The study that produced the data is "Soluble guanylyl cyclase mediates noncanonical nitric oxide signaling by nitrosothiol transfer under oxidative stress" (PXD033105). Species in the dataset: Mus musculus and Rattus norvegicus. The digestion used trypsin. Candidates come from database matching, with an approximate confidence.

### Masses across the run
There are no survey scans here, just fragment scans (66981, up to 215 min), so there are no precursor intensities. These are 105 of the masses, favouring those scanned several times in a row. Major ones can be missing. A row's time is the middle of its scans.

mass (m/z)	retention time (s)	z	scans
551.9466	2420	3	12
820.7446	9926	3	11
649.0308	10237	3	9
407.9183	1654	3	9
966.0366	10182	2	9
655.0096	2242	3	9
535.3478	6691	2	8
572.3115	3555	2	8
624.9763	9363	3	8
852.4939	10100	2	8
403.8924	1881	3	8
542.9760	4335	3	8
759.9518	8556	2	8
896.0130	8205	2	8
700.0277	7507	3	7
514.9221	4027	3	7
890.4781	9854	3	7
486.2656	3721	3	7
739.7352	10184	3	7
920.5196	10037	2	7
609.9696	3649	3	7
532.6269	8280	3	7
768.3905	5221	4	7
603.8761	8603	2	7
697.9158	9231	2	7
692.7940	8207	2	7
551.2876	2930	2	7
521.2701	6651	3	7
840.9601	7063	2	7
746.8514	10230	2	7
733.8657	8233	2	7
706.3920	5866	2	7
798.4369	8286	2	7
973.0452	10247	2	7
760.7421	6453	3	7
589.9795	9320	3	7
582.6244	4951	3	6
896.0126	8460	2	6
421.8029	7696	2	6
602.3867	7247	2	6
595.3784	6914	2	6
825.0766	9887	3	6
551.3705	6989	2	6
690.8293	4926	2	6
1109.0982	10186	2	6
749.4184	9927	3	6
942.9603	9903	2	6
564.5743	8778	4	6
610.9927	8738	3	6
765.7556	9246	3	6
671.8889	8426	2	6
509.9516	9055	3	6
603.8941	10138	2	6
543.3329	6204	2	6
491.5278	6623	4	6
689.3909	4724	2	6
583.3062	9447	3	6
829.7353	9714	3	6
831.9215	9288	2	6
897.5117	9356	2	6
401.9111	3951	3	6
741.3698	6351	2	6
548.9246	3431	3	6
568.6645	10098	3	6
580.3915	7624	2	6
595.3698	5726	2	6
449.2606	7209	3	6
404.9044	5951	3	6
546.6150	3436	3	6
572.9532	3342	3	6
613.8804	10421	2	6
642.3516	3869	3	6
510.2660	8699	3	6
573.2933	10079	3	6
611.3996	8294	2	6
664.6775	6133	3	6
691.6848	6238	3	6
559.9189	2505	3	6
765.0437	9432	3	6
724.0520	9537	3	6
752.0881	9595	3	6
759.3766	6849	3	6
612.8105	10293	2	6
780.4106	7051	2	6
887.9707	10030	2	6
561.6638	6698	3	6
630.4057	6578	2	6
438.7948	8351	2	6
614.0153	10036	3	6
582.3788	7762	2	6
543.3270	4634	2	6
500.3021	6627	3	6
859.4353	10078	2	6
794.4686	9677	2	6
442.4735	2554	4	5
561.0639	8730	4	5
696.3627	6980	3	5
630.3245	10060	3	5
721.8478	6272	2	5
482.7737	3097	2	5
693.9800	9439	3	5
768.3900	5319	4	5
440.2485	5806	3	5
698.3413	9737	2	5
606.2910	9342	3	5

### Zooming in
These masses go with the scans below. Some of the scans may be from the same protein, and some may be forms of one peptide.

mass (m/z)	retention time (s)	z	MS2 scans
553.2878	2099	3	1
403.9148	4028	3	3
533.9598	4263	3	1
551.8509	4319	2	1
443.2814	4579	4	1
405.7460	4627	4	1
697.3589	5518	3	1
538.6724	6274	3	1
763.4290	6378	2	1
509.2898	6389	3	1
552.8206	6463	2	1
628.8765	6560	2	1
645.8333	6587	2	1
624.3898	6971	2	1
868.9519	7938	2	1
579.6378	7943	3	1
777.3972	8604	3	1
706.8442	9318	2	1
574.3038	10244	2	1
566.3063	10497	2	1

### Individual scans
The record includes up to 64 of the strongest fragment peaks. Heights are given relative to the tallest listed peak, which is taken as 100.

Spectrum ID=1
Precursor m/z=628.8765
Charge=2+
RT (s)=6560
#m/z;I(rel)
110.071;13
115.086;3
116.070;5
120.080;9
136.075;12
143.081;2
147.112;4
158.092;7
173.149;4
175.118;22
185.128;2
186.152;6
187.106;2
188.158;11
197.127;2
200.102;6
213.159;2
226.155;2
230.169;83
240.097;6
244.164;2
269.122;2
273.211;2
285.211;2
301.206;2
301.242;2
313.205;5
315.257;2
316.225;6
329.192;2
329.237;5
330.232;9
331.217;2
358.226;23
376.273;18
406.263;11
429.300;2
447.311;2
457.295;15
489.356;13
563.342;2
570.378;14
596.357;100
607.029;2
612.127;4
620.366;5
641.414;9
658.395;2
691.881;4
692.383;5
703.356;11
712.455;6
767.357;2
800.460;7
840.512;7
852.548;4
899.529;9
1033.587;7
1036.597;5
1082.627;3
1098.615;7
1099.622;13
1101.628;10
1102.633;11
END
Assigned peaks: tag ion 230.17, b_1 358.23, y_1 175.12, b_2 457.30, b_3 570.38, b_4 641.41, a_1 330.23, y_8 899.53, y_1-NH3 158.09, b_6 840.51, y_7 800.46, b_5 712.46, precursor-NH3++ 620.37, b_8 1082.63, a_2 429.30
Putative peptide: (tmt)-QVLAAQLER
Est. probability: 0.99

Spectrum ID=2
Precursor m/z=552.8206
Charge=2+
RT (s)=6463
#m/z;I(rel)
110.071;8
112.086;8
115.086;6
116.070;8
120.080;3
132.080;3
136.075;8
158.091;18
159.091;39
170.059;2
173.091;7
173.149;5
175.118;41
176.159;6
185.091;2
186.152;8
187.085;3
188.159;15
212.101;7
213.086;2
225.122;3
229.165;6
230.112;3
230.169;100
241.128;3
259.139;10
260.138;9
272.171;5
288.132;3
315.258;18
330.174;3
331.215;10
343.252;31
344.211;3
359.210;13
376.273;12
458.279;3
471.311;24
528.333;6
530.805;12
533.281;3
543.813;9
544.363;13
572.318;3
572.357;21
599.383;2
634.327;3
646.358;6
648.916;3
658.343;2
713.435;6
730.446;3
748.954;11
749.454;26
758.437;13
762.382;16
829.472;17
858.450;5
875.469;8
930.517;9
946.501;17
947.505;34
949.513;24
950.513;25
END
Assigned peaks: tag ion 230.17, y_1 175.12, W immonium 159.09, b_1 343.25, b_2 471.31, b_3 572.36, y_1-NH3 158.09, a_1 315.26, b_5 829.47, y_6 762.38, a_3 544.36, b_4 758.44, y_2-NH3 259.14, precursor-H2O++ 543.81, b_6 930.52, R-NH3 immonium 112.09, y_4 533.28, a_4 730.45, y_3-NH3 330.17, y_5 634.33
Putative peptide: (tmt)-LQTWATR
Est. probability: 0.99

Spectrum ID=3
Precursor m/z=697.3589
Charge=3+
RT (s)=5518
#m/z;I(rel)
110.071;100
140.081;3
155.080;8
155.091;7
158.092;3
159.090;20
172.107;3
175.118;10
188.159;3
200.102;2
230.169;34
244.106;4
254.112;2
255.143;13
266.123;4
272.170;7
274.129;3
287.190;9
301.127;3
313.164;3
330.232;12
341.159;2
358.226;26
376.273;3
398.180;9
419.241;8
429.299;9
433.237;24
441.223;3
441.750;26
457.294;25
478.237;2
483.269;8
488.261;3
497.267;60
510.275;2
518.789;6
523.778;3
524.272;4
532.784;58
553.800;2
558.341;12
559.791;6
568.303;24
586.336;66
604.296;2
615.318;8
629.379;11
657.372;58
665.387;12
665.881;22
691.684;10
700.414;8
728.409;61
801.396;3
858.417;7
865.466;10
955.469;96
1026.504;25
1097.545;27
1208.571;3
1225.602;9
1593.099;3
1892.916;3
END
Assigned peaks: H immonium 110.07, y_9 955.47, b_4 586.34, b_6 728.41, b_8++ 497.27, b_5 657.37, b_9++ 532.78, tag ion 230.17, y_11 1097.55, b_2 358.23, b_3 457.29, y_10 1026.50, b_7++ 433.24, b_10++ 568.30, W immonium 159.09, y_2-NH3 255.14, a_2 330.23, a_4 558.34, a_5 629.38, y_1 175.12, b_7 865.47, precursor-NH3+++ 691.68, y_12 1225.60, a_3 429.30, PGWG internal 398.18, b_1 287.19, y_6 615.32, PG internal 155.08, a_6 700.41, y_2 272.17, y_8 858.42, b_10-NH3++ 559.79, HQ internal 266.12, b_9-NH3++ 524.27, GW internal 244.11, y_1-NH3 158.09, QA-CO internal 172.11, y_12-NH3 1208.57, GWG internal 301.13, b_8-H2O++ 488.26, y_7 801.40, b_9-H2O++ 523.78, PGW internal 341.16, y_12-H2O++ 604.30, QA internal 200.10, y_9++ 478.24
Putative peptide: (tmt)-GAVEAAHQAAPGWGAQSPR
Est. probability: 0.99

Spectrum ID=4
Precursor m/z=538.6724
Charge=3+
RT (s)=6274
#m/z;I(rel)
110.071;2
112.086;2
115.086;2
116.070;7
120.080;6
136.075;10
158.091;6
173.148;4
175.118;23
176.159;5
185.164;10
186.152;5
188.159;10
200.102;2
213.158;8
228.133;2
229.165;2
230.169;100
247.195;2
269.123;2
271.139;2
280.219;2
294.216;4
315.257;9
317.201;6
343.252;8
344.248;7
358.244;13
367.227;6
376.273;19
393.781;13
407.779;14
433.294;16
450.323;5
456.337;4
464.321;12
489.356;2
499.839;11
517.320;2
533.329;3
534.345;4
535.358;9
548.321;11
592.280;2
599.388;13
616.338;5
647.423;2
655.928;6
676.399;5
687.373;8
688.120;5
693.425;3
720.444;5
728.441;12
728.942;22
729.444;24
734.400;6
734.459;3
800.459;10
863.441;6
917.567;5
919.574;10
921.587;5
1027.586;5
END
Assigned peaks: tag ion 230.17, y_1 175.12, b_3++ 407.78, b_2++ 358.24, b_7++ 599.39, b_4++ 464.32, b_5++ 499.84, y_7 800.46, b_6++ 535.36, y_6 687.37, y_1-NH3 158.09, b_8++ 655.93, y_5 616.34, b_9++ 720.44, y_9 1027.59, b_1++ 294.22, AAQ internal 271.14, R-NH3 immonium 112.09
Putative peptide: (tmt)-K(tmt)QVLAAQLER
Est. probability: 0.99

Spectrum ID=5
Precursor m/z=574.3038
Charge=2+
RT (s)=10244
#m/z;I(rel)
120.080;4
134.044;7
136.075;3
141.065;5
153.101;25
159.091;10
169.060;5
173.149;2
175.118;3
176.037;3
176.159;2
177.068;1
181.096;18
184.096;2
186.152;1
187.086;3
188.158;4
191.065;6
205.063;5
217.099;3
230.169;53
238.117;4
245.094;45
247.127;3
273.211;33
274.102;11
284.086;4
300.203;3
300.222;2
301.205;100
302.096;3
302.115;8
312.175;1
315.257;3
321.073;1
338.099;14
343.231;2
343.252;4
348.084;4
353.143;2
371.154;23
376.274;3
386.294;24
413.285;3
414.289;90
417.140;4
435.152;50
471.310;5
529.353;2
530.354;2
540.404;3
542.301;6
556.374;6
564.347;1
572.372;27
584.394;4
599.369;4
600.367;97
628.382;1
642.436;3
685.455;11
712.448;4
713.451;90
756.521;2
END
Assigned peaks: b_1 301.21, b_3 600.37, b_2 414.29, b_4 713.45, tag ion 230.17, y_4 435.15, PM(ox) internal 245.09, a_1 273.21, a_3 572.37, a_2 386.29, y_4-CH4SO 371.15, y_3 338.10, a_4 685.46, y_3-CH4SO 274.10, W immonium 159.09, PM(ox)G internal 302.12, y_1 134.04, precursor-CH4SO++ 542.30, y_2 191.07, M(ox)G internal 205.06, y_4-H2O 417.14, PM(ox)-CO internal 217.10, M(ox)G-CO internal 177.07
Putative peptide: (tmt)-ALWLPM(ox)GD
Est. probability: 0.99

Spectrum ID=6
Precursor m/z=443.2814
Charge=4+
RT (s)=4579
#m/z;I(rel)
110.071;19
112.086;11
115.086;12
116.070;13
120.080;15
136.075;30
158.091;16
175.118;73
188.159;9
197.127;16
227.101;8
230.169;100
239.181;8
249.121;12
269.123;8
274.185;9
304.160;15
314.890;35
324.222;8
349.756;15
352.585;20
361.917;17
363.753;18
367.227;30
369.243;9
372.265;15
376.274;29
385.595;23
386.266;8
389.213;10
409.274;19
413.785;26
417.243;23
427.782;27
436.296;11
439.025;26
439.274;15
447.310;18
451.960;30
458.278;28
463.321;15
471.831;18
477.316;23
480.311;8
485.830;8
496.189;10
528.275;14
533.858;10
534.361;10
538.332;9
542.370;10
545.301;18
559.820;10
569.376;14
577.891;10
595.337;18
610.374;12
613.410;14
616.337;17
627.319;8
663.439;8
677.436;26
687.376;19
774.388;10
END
Relative to scan 4, the neutral mass is about 156.10 Da heavier. The peaks in common include that scan's y_1, y_5 and y_6. Shifted by that mass, divided by the ion's charge: that scan's b_1++ to 372.27 (b_2++ here), b_2++ to 436.30 (b_3++ here), b_3++ to 485.83 (b_4++ here), b_4++ to 542.37 (b_5++ here), b_5++ to 577.89 (b_6++ here).
Assigned peaks: tag ion 230.17, y_1 175.12, b_8+++ 451.96, b_3-NH3++ 427.78, precursor-NH3++++ 439.03, b_8++ 677.44, y_3 417.24, b_6+++ 385.60, b_4-NH3++ 477.32, y_6 687.38, b_7+++ 409.27, b_2-NH3++ 363.75, y_4 545.30, y_5 616.34, b_5+++ 361.92, y_1-NH3 158.09, b_2++ 372.27, y_2 304.16, precursor-NH3++++ isotope 439.27, b_7++ 613.41, y_4-NH3 528.28, b_6-NH3++ 569.38, b_3++ 436.30, R-NH3 immonium 112.09, b_6++ 577.89, b_5++ 542.37, b_5-NH3++ isotope 534.36, b_5-NH3++ 533.86, b_1 386.27, b_4++ 485.83, b_4+++ 324.22
Putative peptide: (tmt)-RK(tmt)QVLAAQLER
Est. probability: 0.99

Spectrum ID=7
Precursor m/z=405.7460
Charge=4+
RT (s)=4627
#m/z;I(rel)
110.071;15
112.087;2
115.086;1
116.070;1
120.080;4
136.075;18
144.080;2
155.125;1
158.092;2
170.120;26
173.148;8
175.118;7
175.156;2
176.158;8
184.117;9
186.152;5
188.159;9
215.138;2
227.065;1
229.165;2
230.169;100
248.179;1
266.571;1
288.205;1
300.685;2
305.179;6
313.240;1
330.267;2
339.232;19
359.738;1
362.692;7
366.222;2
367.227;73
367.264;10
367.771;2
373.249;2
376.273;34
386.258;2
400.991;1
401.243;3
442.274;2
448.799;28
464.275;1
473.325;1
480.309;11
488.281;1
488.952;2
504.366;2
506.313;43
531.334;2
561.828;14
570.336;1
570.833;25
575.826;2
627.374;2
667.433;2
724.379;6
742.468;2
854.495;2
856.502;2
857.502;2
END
Assigned peaks: tag ion 230.17, b_1 367.23, y_4++ 506.31, y_1 376.27, y_3++ 448.80, y_5++ 570.83, a_1 339.23, Y immonium 136.08, H immonium 110.07, y_5-H2O++ 561.83, b_2 480.31, y_2++ 367.26, b_1++ 184.12, b_4++ 362.69, b_4 724.38, b_3++ 305.18, precursor-H2O++++ 401.24, y_6++ 627.37
Putative peptide: (tmt)-HLEDYK(tmt)K(tmt)
Est. probability: 0.99

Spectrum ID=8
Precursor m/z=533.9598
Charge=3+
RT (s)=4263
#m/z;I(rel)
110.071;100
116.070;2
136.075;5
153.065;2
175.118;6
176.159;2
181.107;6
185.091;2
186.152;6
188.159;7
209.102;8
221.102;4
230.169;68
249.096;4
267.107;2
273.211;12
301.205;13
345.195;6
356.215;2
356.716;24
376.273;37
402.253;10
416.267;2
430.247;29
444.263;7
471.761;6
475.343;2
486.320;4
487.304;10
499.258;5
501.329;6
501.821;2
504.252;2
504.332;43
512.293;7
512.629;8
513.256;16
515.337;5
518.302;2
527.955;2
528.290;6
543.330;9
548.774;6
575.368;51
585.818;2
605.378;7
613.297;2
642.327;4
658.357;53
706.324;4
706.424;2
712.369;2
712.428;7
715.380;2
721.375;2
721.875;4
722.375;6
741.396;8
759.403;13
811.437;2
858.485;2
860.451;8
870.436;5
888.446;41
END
Assigned peaks: H immonium 110.07, tag ion 230.17, b_4 658.36, y_3 575.37, y_2 504.33, b_6 888.45, y_1 376.27, b_2 430.25, y_4++ 356.72, b_7++ 513.26, b_5 759.40, b_1 301.21, a_1 273.21, a_2 402.25, y_2-NH3 487.30, b_3 543.33, HA internal 209.10, b_5-H2O 741.40, a_6 860.45, y_4 712.43, b_8++ 548.77, HA-CO internal 181.11, precursor-NH3+++ 528.29, y_6++ 471.76, b_6-H2O 870.44, a_3 515.34, EH-H2O internal 249.10, y_2-H2O 486.32, precursor-H2O+++ 527.96, EH internal 267.11, b_7-H2O++ 504.25, y_8++ 585.82
Putative peptide: (tmt)-AELDTEHAQK(tmt)
Est. probability: 0.99

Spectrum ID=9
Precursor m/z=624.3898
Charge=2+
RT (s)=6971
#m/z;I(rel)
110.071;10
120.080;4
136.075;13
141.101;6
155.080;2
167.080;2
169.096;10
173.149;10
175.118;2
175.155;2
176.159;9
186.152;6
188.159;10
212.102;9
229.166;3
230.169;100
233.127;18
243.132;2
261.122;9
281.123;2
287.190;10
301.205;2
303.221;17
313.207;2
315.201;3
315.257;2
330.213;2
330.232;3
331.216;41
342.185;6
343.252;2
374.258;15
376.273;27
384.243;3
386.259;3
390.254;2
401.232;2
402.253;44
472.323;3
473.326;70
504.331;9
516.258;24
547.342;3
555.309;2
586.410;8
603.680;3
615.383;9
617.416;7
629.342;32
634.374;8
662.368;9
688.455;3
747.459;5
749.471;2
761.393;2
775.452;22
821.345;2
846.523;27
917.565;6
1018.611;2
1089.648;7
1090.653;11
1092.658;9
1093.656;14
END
Assigned peaks: tag ion 230.17, y_2 473.33, b_2 402.25, b_1 331.22, y_1 376.27, y_5 846.52, b_5 775.45, PY-CO internal 233.13, a_1 303.22, a_2 374.26, Y immonium 136.08, AP internal 169.10, b_4 662.37, precursor-H2O++ 615.38, PY internal 261.12, a_4 634.37, y_3 586.41, AP-CO internal 141.10, y_6 917.57, a_5 747.46, b_2-H2O 384.24, y_4 749.47
Putative peptide: (tmt)-TAPYLPK(tmt)
Est. probability: 0.99

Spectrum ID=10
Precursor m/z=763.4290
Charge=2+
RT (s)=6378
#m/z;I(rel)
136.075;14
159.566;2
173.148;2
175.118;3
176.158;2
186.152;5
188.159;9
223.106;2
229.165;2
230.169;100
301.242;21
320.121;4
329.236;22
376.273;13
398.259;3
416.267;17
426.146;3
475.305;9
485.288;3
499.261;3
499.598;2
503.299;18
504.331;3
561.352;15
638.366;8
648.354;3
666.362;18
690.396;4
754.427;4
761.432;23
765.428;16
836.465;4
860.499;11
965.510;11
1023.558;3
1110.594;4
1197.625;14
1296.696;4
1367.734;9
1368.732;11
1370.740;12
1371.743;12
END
Assigned peaks: tag ion 230.17, y_6 761.43, b_1 329.24, a_1 301.24, b_4 666.36, b_3 503.30, b_2 416.27, b_5 765.43, y_4 561.35, Y immonium 136.08, y_10 1197.63, y_1 376.27, b_7 965.51, y_7 860.50, a_3 475.31, a_4 638.37, precursor-H2O++ 754.43, y_9 1110.59, b_6 836.47, y_5 690.40, y_8 1023.56, b_3-H2O 485.29, b_4-H2O 648.35, b_2-H2O 398.26, y_3 504.33
Putative peptide: (tmt)-VSSYVAEGGAK(tmt)
Est. probability: 0.99

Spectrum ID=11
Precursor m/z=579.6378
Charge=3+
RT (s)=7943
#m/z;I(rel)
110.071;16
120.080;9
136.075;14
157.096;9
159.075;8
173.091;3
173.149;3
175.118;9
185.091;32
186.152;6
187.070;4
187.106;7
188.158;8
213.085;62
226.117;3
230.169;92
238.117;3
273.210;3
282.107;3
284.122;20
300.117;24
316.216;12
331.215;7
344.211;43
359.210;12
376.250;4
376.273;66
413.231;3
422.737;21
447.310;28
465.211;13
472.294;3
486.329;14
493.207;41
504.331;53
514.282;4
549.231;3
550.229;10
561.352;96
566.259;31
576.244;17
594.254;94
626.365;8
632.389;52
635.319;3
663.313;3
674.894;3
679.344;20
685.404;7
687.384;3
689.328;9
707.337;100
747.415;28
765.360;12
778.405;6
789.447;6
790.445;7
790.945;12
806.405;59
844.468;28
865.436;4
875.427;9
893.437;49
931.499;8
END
Assigned peaks: b_4 707.34, y_4 561.35, b_3 594.25, tag ion 230.17, y_1 376.27, PD internal 213.09, b_5 806.41, y_3 504.33, y_5 632.39, b_6 893.44, b_1 344.21, b_2 493.21, SP internal 185.09, a_3 566.26, y_2 447.31, y_7 844.47, y_6 747.42, SPD internal 300.12, y_7++ 422.74, a_4 679.34, PDA internal 284.12, b_3-H2O 576.24, a_2 465.21, a_1 316.22, b_4-H2O 689.33, b_6-H2O 875.43, SP-CO internal 157.10, y_8 931.50, DA-CO internal 159.08, VS internal 187.11, DA internal 187.07, a_6 865.44, SPD-H2O internal 282.11
Putative peptide: (tmt)-NC(mmts)TIVSPDAGGAK(tmt)
Est. probability: 0.99

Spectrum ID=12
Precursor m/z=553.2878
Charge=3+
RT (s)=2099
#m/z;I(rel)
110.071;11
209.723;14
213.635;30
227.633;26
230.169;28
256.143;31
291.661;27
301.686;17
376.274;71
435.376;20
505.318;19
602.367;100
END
Assigned peaks: y_3 602.37, y_1 376.27, b_3++ 256.14, tag ion 230.17, b_4++ 291.66, b_2++ 227.63, y_2 505.32, y_3++ 301.69, H immonium 110.07
Putative peptide: (tmt)-SHGAEGGSGSPEK(tmt)
Est. probability: 0.99

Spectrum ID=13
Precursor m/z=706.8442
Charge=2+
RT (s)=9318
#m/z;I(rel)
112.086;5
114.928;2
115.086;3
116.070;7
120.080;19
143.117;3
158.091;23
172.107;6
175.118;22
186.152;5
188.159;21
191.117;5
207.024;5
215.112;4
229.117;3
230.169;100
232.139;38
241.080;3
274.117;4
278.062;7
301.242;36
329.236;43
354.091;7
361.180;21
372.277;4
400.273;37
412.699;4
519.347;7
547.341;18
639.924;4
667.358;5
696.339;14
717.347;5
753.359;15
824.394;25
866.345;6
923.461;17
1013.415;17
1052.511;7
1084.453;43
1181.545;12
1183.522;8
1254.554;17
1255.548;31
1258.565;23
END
Assigned peaks: tag ion 230.17, y_10 1084.45, b_1 329.24, y_2 232.14, b_2 400.27, a_1 301.24, b_6 824.39, y_1-NH3 158.09, y_1 175.12, y_3 361.18, F immonium 120.08, b_3 547.34, y_9 1013.42, b_7 923.46, b_5 753.36, b_4 696.34, b_9 1181.55, a_3 519.35, b_8 1052.51, C(mmts)GA internal 278.06, FC(mmts)G internal 354.09, y_8 866.35, y_7 717.35, C(mmts)G internal 207.02, R-NH3 immonium 112.09, a_2 372.28, y_2-NH3 215.11, VE internal 229.12
Putative peptide: (tmt)-VAFC(mmts)GAVEEGR
Est. probability: 0.99

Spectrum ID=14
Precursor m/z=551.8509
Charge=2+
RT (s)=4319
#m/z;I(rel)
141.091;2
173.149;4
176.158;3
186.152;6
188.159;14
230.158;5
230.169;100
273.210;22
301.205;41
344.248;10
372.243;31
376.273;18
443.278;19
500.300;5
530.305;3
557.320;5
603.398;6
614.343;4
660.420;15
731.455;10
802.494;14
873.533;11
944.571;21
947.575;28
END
Assigned peaks: tag ion 230.17, b_1 301.21, b_2 372.24, a_1 273.21, b_3 443.28, y_1 376.27, y_5 660.42, y_7 802.49, a_2 344.25, y_6 731.46, y_4 603.40, b_4 500.30, b_5 557.32, b_6 614.34
Putative peptide: (tmt)-AAAGGGLK(tmt)
Est. probability: 0.85
Alternative assignments: (tmt)-AAAGGGIK(tmt) (0.15)
Leucine and isoleucine cannot be told apart here.

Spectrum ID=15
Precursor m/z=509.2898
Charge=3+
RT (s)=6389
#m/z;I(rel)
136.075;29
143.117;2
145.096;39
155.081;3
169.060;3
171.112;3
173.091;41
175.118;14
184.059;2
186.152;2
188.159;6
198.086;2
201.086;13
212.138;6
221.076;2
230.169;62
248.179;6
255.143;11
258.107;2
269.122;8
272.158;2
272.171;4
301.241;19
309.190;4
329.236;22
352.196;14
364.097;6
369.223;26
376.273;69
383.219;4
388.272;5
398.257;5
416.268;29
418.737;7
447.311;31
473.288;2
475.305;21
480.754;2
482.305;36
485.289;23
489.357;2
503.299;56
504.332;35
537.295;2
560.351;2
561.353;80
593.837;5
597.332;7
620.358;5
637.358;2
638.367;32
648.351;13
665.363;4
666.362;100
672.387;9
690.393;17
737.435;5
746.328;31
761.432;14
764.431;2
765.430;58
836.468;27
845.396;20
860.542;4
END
Same neutral mass as scan 10, in a different charge state and at about the same time. Recurring here: that scan's b_4, b_5, b_6, y_1, y_3, y_4, y_5 and y_6.
Assigned peaks: b_4 666.36, y_4 561.35, y_1 376.27, tag ion 230.17, b_5 765.43, b_3 503.30, AE-CO internal 173.09, y_3 504.33, a_4 638.37, y_2 447.31, b_2 416.27, Y immonium 136.08, b_6 836.47, b_3-H2O 485.29, b_1 329.24, a_3 475.31, a_1 301.24, y_5 690.39, y_6 761.43, AE internal 201.09, b_4-H2O 648.35, y_5-H2O 672.39, a_5 737.44, b_2-H2O 398.26, a_2 388.27, VA internal 171.11, VA-CO internal 143.12, AEG internal 258.11
Putative peptide: (tmt)-VSSYVAEGGAK(tmt)
Est. probability: 0.99

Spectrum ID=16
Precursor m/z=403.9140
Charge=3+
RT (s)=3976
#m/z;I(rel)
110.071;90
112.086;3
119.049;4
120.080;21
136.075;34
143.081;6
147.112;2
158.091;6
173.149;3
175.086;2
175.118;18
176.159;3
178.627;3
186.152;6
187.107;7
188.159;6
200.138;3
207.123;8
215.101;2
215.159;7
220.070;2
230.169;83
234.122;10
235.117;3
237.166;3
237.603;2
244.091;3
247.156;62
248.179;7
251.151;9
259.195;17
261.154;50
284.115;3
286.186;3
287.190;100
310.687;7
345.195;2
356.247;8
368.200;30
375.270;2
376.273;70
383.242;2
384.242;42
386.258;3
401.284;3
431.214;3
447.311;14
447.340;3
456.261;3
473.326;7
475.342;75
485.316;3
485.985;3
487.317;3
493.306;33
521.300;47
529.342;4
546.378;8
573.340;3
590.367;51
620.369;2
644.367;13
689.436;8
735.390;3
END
Assigned peaks: b_1 287.19, H immonium 110.07, tag ion 230.17, y_2 475.34, y_1 376.27, y_3 590.37, b_3++ 261.15, b_3 521.30, b_2 384.24, a_3 493.31, b_5++ 368.20, a_1 259.20, PH-CO internal 207.12, a_2 356.25, y_4 689.44, b_4++ 310.69, VD-CO internal 187.11, y_3-NH3 573.34, PH internal 235.12, b_5 735.39, b_4 620.37, VD internal 215.10
Putative peptide: (tmt)-GPHVDVK(tmt)
Est. probability: 0.99

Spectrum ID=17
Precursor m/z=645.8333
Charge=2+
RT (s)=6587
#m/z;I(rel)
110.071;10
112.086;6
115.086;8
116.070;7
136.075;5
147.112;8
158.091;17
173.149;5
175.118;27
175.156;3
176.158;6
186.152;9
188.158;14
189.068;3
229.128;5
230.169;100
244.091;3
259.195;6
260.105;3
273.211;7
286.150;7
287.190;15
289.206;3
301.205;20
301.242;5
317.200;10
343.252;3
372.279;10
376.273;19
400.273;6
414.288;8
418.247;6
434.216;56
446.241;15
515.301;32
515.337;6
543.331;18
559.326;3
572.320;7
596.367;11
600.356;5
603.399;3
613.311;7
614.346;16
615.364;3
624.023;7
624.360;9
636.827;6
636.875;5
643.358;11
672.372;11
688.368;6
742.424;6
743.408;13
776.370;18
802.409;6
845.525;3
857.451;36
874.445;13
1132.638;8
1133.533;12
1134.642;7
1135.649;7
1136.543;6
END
Assigned peaks: tag ion 230.17, y_4 434.22, b_7 857.45, b_3 515.30, y_1 175.12, y_8 776.37, y_1-NH3 158.09, b_1 287.19, b_5 643.36, a_2 372.28, b_4 572.32, y_3-NH3 286.15, a_1 259.20, b_6 742.42, R-NH3 immonium 112.09, b_2 400.27, precursor-H2O++ 636.83, y_2-NH3 229.13, DGA internal 244.09, MGA internal 260.11, a_5 615.36
Putative peptide: (tmt)-GLDGAVDMGAR
Est. probability: 0.99

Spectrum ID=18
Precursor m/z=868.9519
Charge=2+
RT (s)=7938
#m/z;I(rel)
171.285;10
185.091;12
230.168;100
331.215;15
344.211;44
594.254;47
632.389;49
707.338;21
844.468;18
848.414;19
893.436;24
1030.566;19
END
The same neutral mass as scan 11, at another charge and at about the same time. Recurring here: that scan's b_1, b_3, b_4, b_6, y_5 and y_7.
Assigned peaks: tag ion 230.17, y_5 632.39, b_3 594.25, b_1 344.21, b_6 893.44, b_4 707.34, y_9 1030.57, y_7 844.47, SP internal 185.09
Putative peptide: (tmt)-NC(mmts)TIVSPDAGGAK(tmt)
Est. probability: 0.90

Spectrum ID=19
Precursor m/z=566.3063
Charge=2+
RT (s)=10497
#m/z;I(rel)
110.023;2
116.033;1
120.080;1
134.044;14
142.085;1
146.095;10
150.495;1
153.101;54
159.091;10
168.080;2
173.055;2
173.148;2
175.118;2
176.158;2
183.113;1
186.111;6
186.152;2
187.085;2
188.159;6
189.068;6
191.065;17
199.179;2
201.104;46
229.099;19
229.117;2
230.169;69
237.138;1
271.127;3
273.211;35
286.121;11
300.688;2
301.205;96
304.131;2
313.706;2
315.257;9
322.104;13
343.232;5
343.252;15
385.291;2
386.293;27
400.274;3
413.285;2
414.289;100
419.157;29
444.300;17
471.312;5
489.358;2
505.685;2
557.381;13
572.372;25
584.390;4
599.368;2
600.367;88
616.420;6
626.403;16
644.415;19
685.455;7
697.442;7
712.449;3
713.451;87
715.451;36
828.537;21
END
Against scan 5, the neutral mass is about 16.00 Da lighter. Shared peaks include that scan's b_1, b_2, b_3, b_4, y_1 and y_2. Moved by the same mass: scan 5's y_3 to 322.10, y_4 to 419.16.
Assigned peaks: b_2 414.29, b_1 301.21, b_3 600.37, b_4 713.45, tag ion 230.17, PM-CO internal 201.10, a_1 273.21, y_4 419.16, a_2 386.29, a_3 572.37, PM internal 229.10, y_2 191.07, y_1 134.04, y_3 322.10, PMG internal 286.12, W immonium 159.09, a_4 685.46, MG internal 189.07, y_2-H2O 173.06, y_1-H2O 116.03
Putative peptide: (tmt)-ALWLPMGD
Est. probability: 0.99

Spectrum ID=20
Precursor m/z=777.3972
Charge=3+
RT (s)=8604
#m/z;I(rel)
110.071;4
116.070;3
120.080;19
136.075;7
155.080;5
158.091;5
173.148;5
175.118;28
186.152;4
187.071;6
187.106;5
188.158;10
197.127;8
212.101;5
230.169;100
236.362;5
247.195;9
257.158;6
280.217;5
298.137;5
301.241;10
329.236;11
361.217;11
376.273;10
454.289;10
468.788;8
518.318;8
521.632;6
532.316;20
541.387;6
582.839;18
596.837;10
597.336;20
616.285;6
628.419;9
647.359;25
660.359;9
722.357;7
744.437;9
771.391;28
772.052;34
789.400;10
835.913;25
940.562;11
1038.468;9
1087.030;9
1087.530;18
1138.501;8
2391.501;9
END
Assigned peaks: tag ion 230.17, y_1 175.12, b_9++ 771.39, b_7++ 647.36, b_10++ 835.91, b_5++ 532.32, F immonium 120.08, y_3 361.22, y_7 789.40, b_6++ 596.84, y_6 660.36, y_2-NH3 257.16, y_1-NH3 158.09
Putative peptide: (tmt)-K(tmt)FSNQETC(mmts)VEIGESVR
Est. probability: 0.90

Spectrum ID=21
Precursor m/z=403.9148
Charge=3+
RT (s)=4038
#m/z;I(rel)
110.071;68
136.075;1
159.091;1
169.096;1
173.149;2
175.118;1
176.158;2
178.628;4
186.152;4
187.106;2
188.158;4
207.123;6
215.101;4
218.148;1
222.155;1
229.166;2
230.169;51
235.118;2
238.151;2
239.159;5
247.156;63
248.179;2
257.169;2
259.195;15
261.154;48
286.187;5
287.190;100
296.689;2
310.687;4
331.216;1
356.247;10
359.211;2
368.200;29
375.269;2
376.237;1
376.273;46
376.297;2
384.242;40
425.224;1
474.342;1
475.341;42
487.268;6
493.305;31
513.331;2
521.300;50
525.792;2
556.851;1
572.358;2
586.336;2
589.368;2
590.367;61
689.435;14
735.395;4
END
The same precursor as scan 16. Shared peaks include that scan's b_3++, b_4++, b_5, b_5++, y_1, y_2, y_3 and y_4.
Assigned peaks: b_1 287.19, H immonium 110.07, y_3 590.37, tag ion 230.17, b_3 521.30, b_3++ 261.15, y_1 376.27, y_2 475.34, b_2 384.24, a_3 493.31, b_5++ 368.20, a_1 259.20, y_4 689.44, a_2 356.25, PH-CO internal 207.12, b_4++ 310.69, b_5 735.40, VD internal 215.10, y_3-H2O 572.36, VD-CO internal 187.11, PH internal 235.12
Putative peptide: (tmt)-GPHVDVK(tmt)
Est. probability: 0.99

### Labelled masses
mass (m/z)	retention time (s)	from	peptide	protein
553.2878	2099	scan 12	(tmt)-SHGAEGGSGSPEK(tmt)	Mindy1
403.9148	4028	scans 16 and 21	(tmt)-GPHVDVK(tmt)	Ahnak2
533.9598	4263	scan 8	(tmt)-AELDTEHAQK(tmt)	Dtnbp1
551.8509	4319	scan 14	(tmt)-AAAGGGLK(tmt)	Ahnak2
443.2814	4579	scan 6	(tmt)-RK(tmt)QVLAAQLER	Aldh16a1
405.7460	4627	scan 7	(tmt)-HLEDYK(tmt)K(tmt)	Dtnbp1
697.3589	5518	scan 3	(tmt)-GAVEAAHQAAPGWGAQSPR	Aldh16a1
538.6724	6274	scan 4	(tmt)-K(tmt)QVLAAQLER	Aldh16a1
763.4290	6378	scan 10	(tmt)-VSSYVAEGGAK(tmt)	Aldh16a1
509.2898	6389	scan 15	(tmt)-VSSYVAEGGAK(tmt)	Aldh16a1
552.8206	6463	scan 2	(tmt)-LQTWATR	Aldh16a1
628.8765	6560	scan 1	(tmt)-QVLAAQLER	Aldh16a1
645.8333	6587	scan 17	(tmt)-GLDGAVDMGAR	Aldh16a1
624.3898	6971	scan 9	(tmt)-TAPYLPK(tmt)	Dtnbp1
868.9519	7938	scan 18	(tmt)-NC(mmts)TIVSPDAGGAK(tmt)	Prps1
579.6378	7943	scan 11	(tmt)-NC(mmts)TIVSPDAGGAK(tmt)	Prps1
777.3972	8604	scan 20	(tmt)-K(tmt)FSNQETC(mmts)VEIGESVR	Prps1
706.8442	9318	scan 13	(tmt)-VAFC(mmts)GAVEEGR	Aldh16a1
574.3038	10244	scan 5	(tmt)-ALWLPM(ox)GD	Aldh16a1
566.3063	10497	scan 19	(tmt)-ALWLPMGD	Aldh16a1

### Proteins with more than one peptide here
- Scans 1, 2, 3, 4, 5, 6, 10, 13, 15, 17 and 19: 9 peptides of Aldehyde dehydrogenase family 16 member A1 (Aldh16a1, Q3T1L0, Rattus norvegicus). These scans cover residues 246-256, 335-345, 554-564, 568-586, 602-612, 631-637 and 795-802 of its 802 residues.
- Scans 7, 8 and 9: 3 peptides of Dysbindin (Dtnbp1, Q5M834, Rattus norvegicus). These scans cover residues 38-44, 154-160 and 171-180 of its 352 residues.
- Scans 11, 18 and 20: 2 peptides of Ribose-phosphate pyrophosphokinase 1 (Prps1, P60892, Rattus norvegicus). These scans cover residues 34-49 and 164-176 of its 318 residues.
- Scans 14, 16 and 21: 2 peptides of AHNAK nucleoprotein 2 (Ahnak2, A0A8I6AAE1, Rattus norvegicus). These scans cover residues 511-517 and 661-668 of its 7434 residues.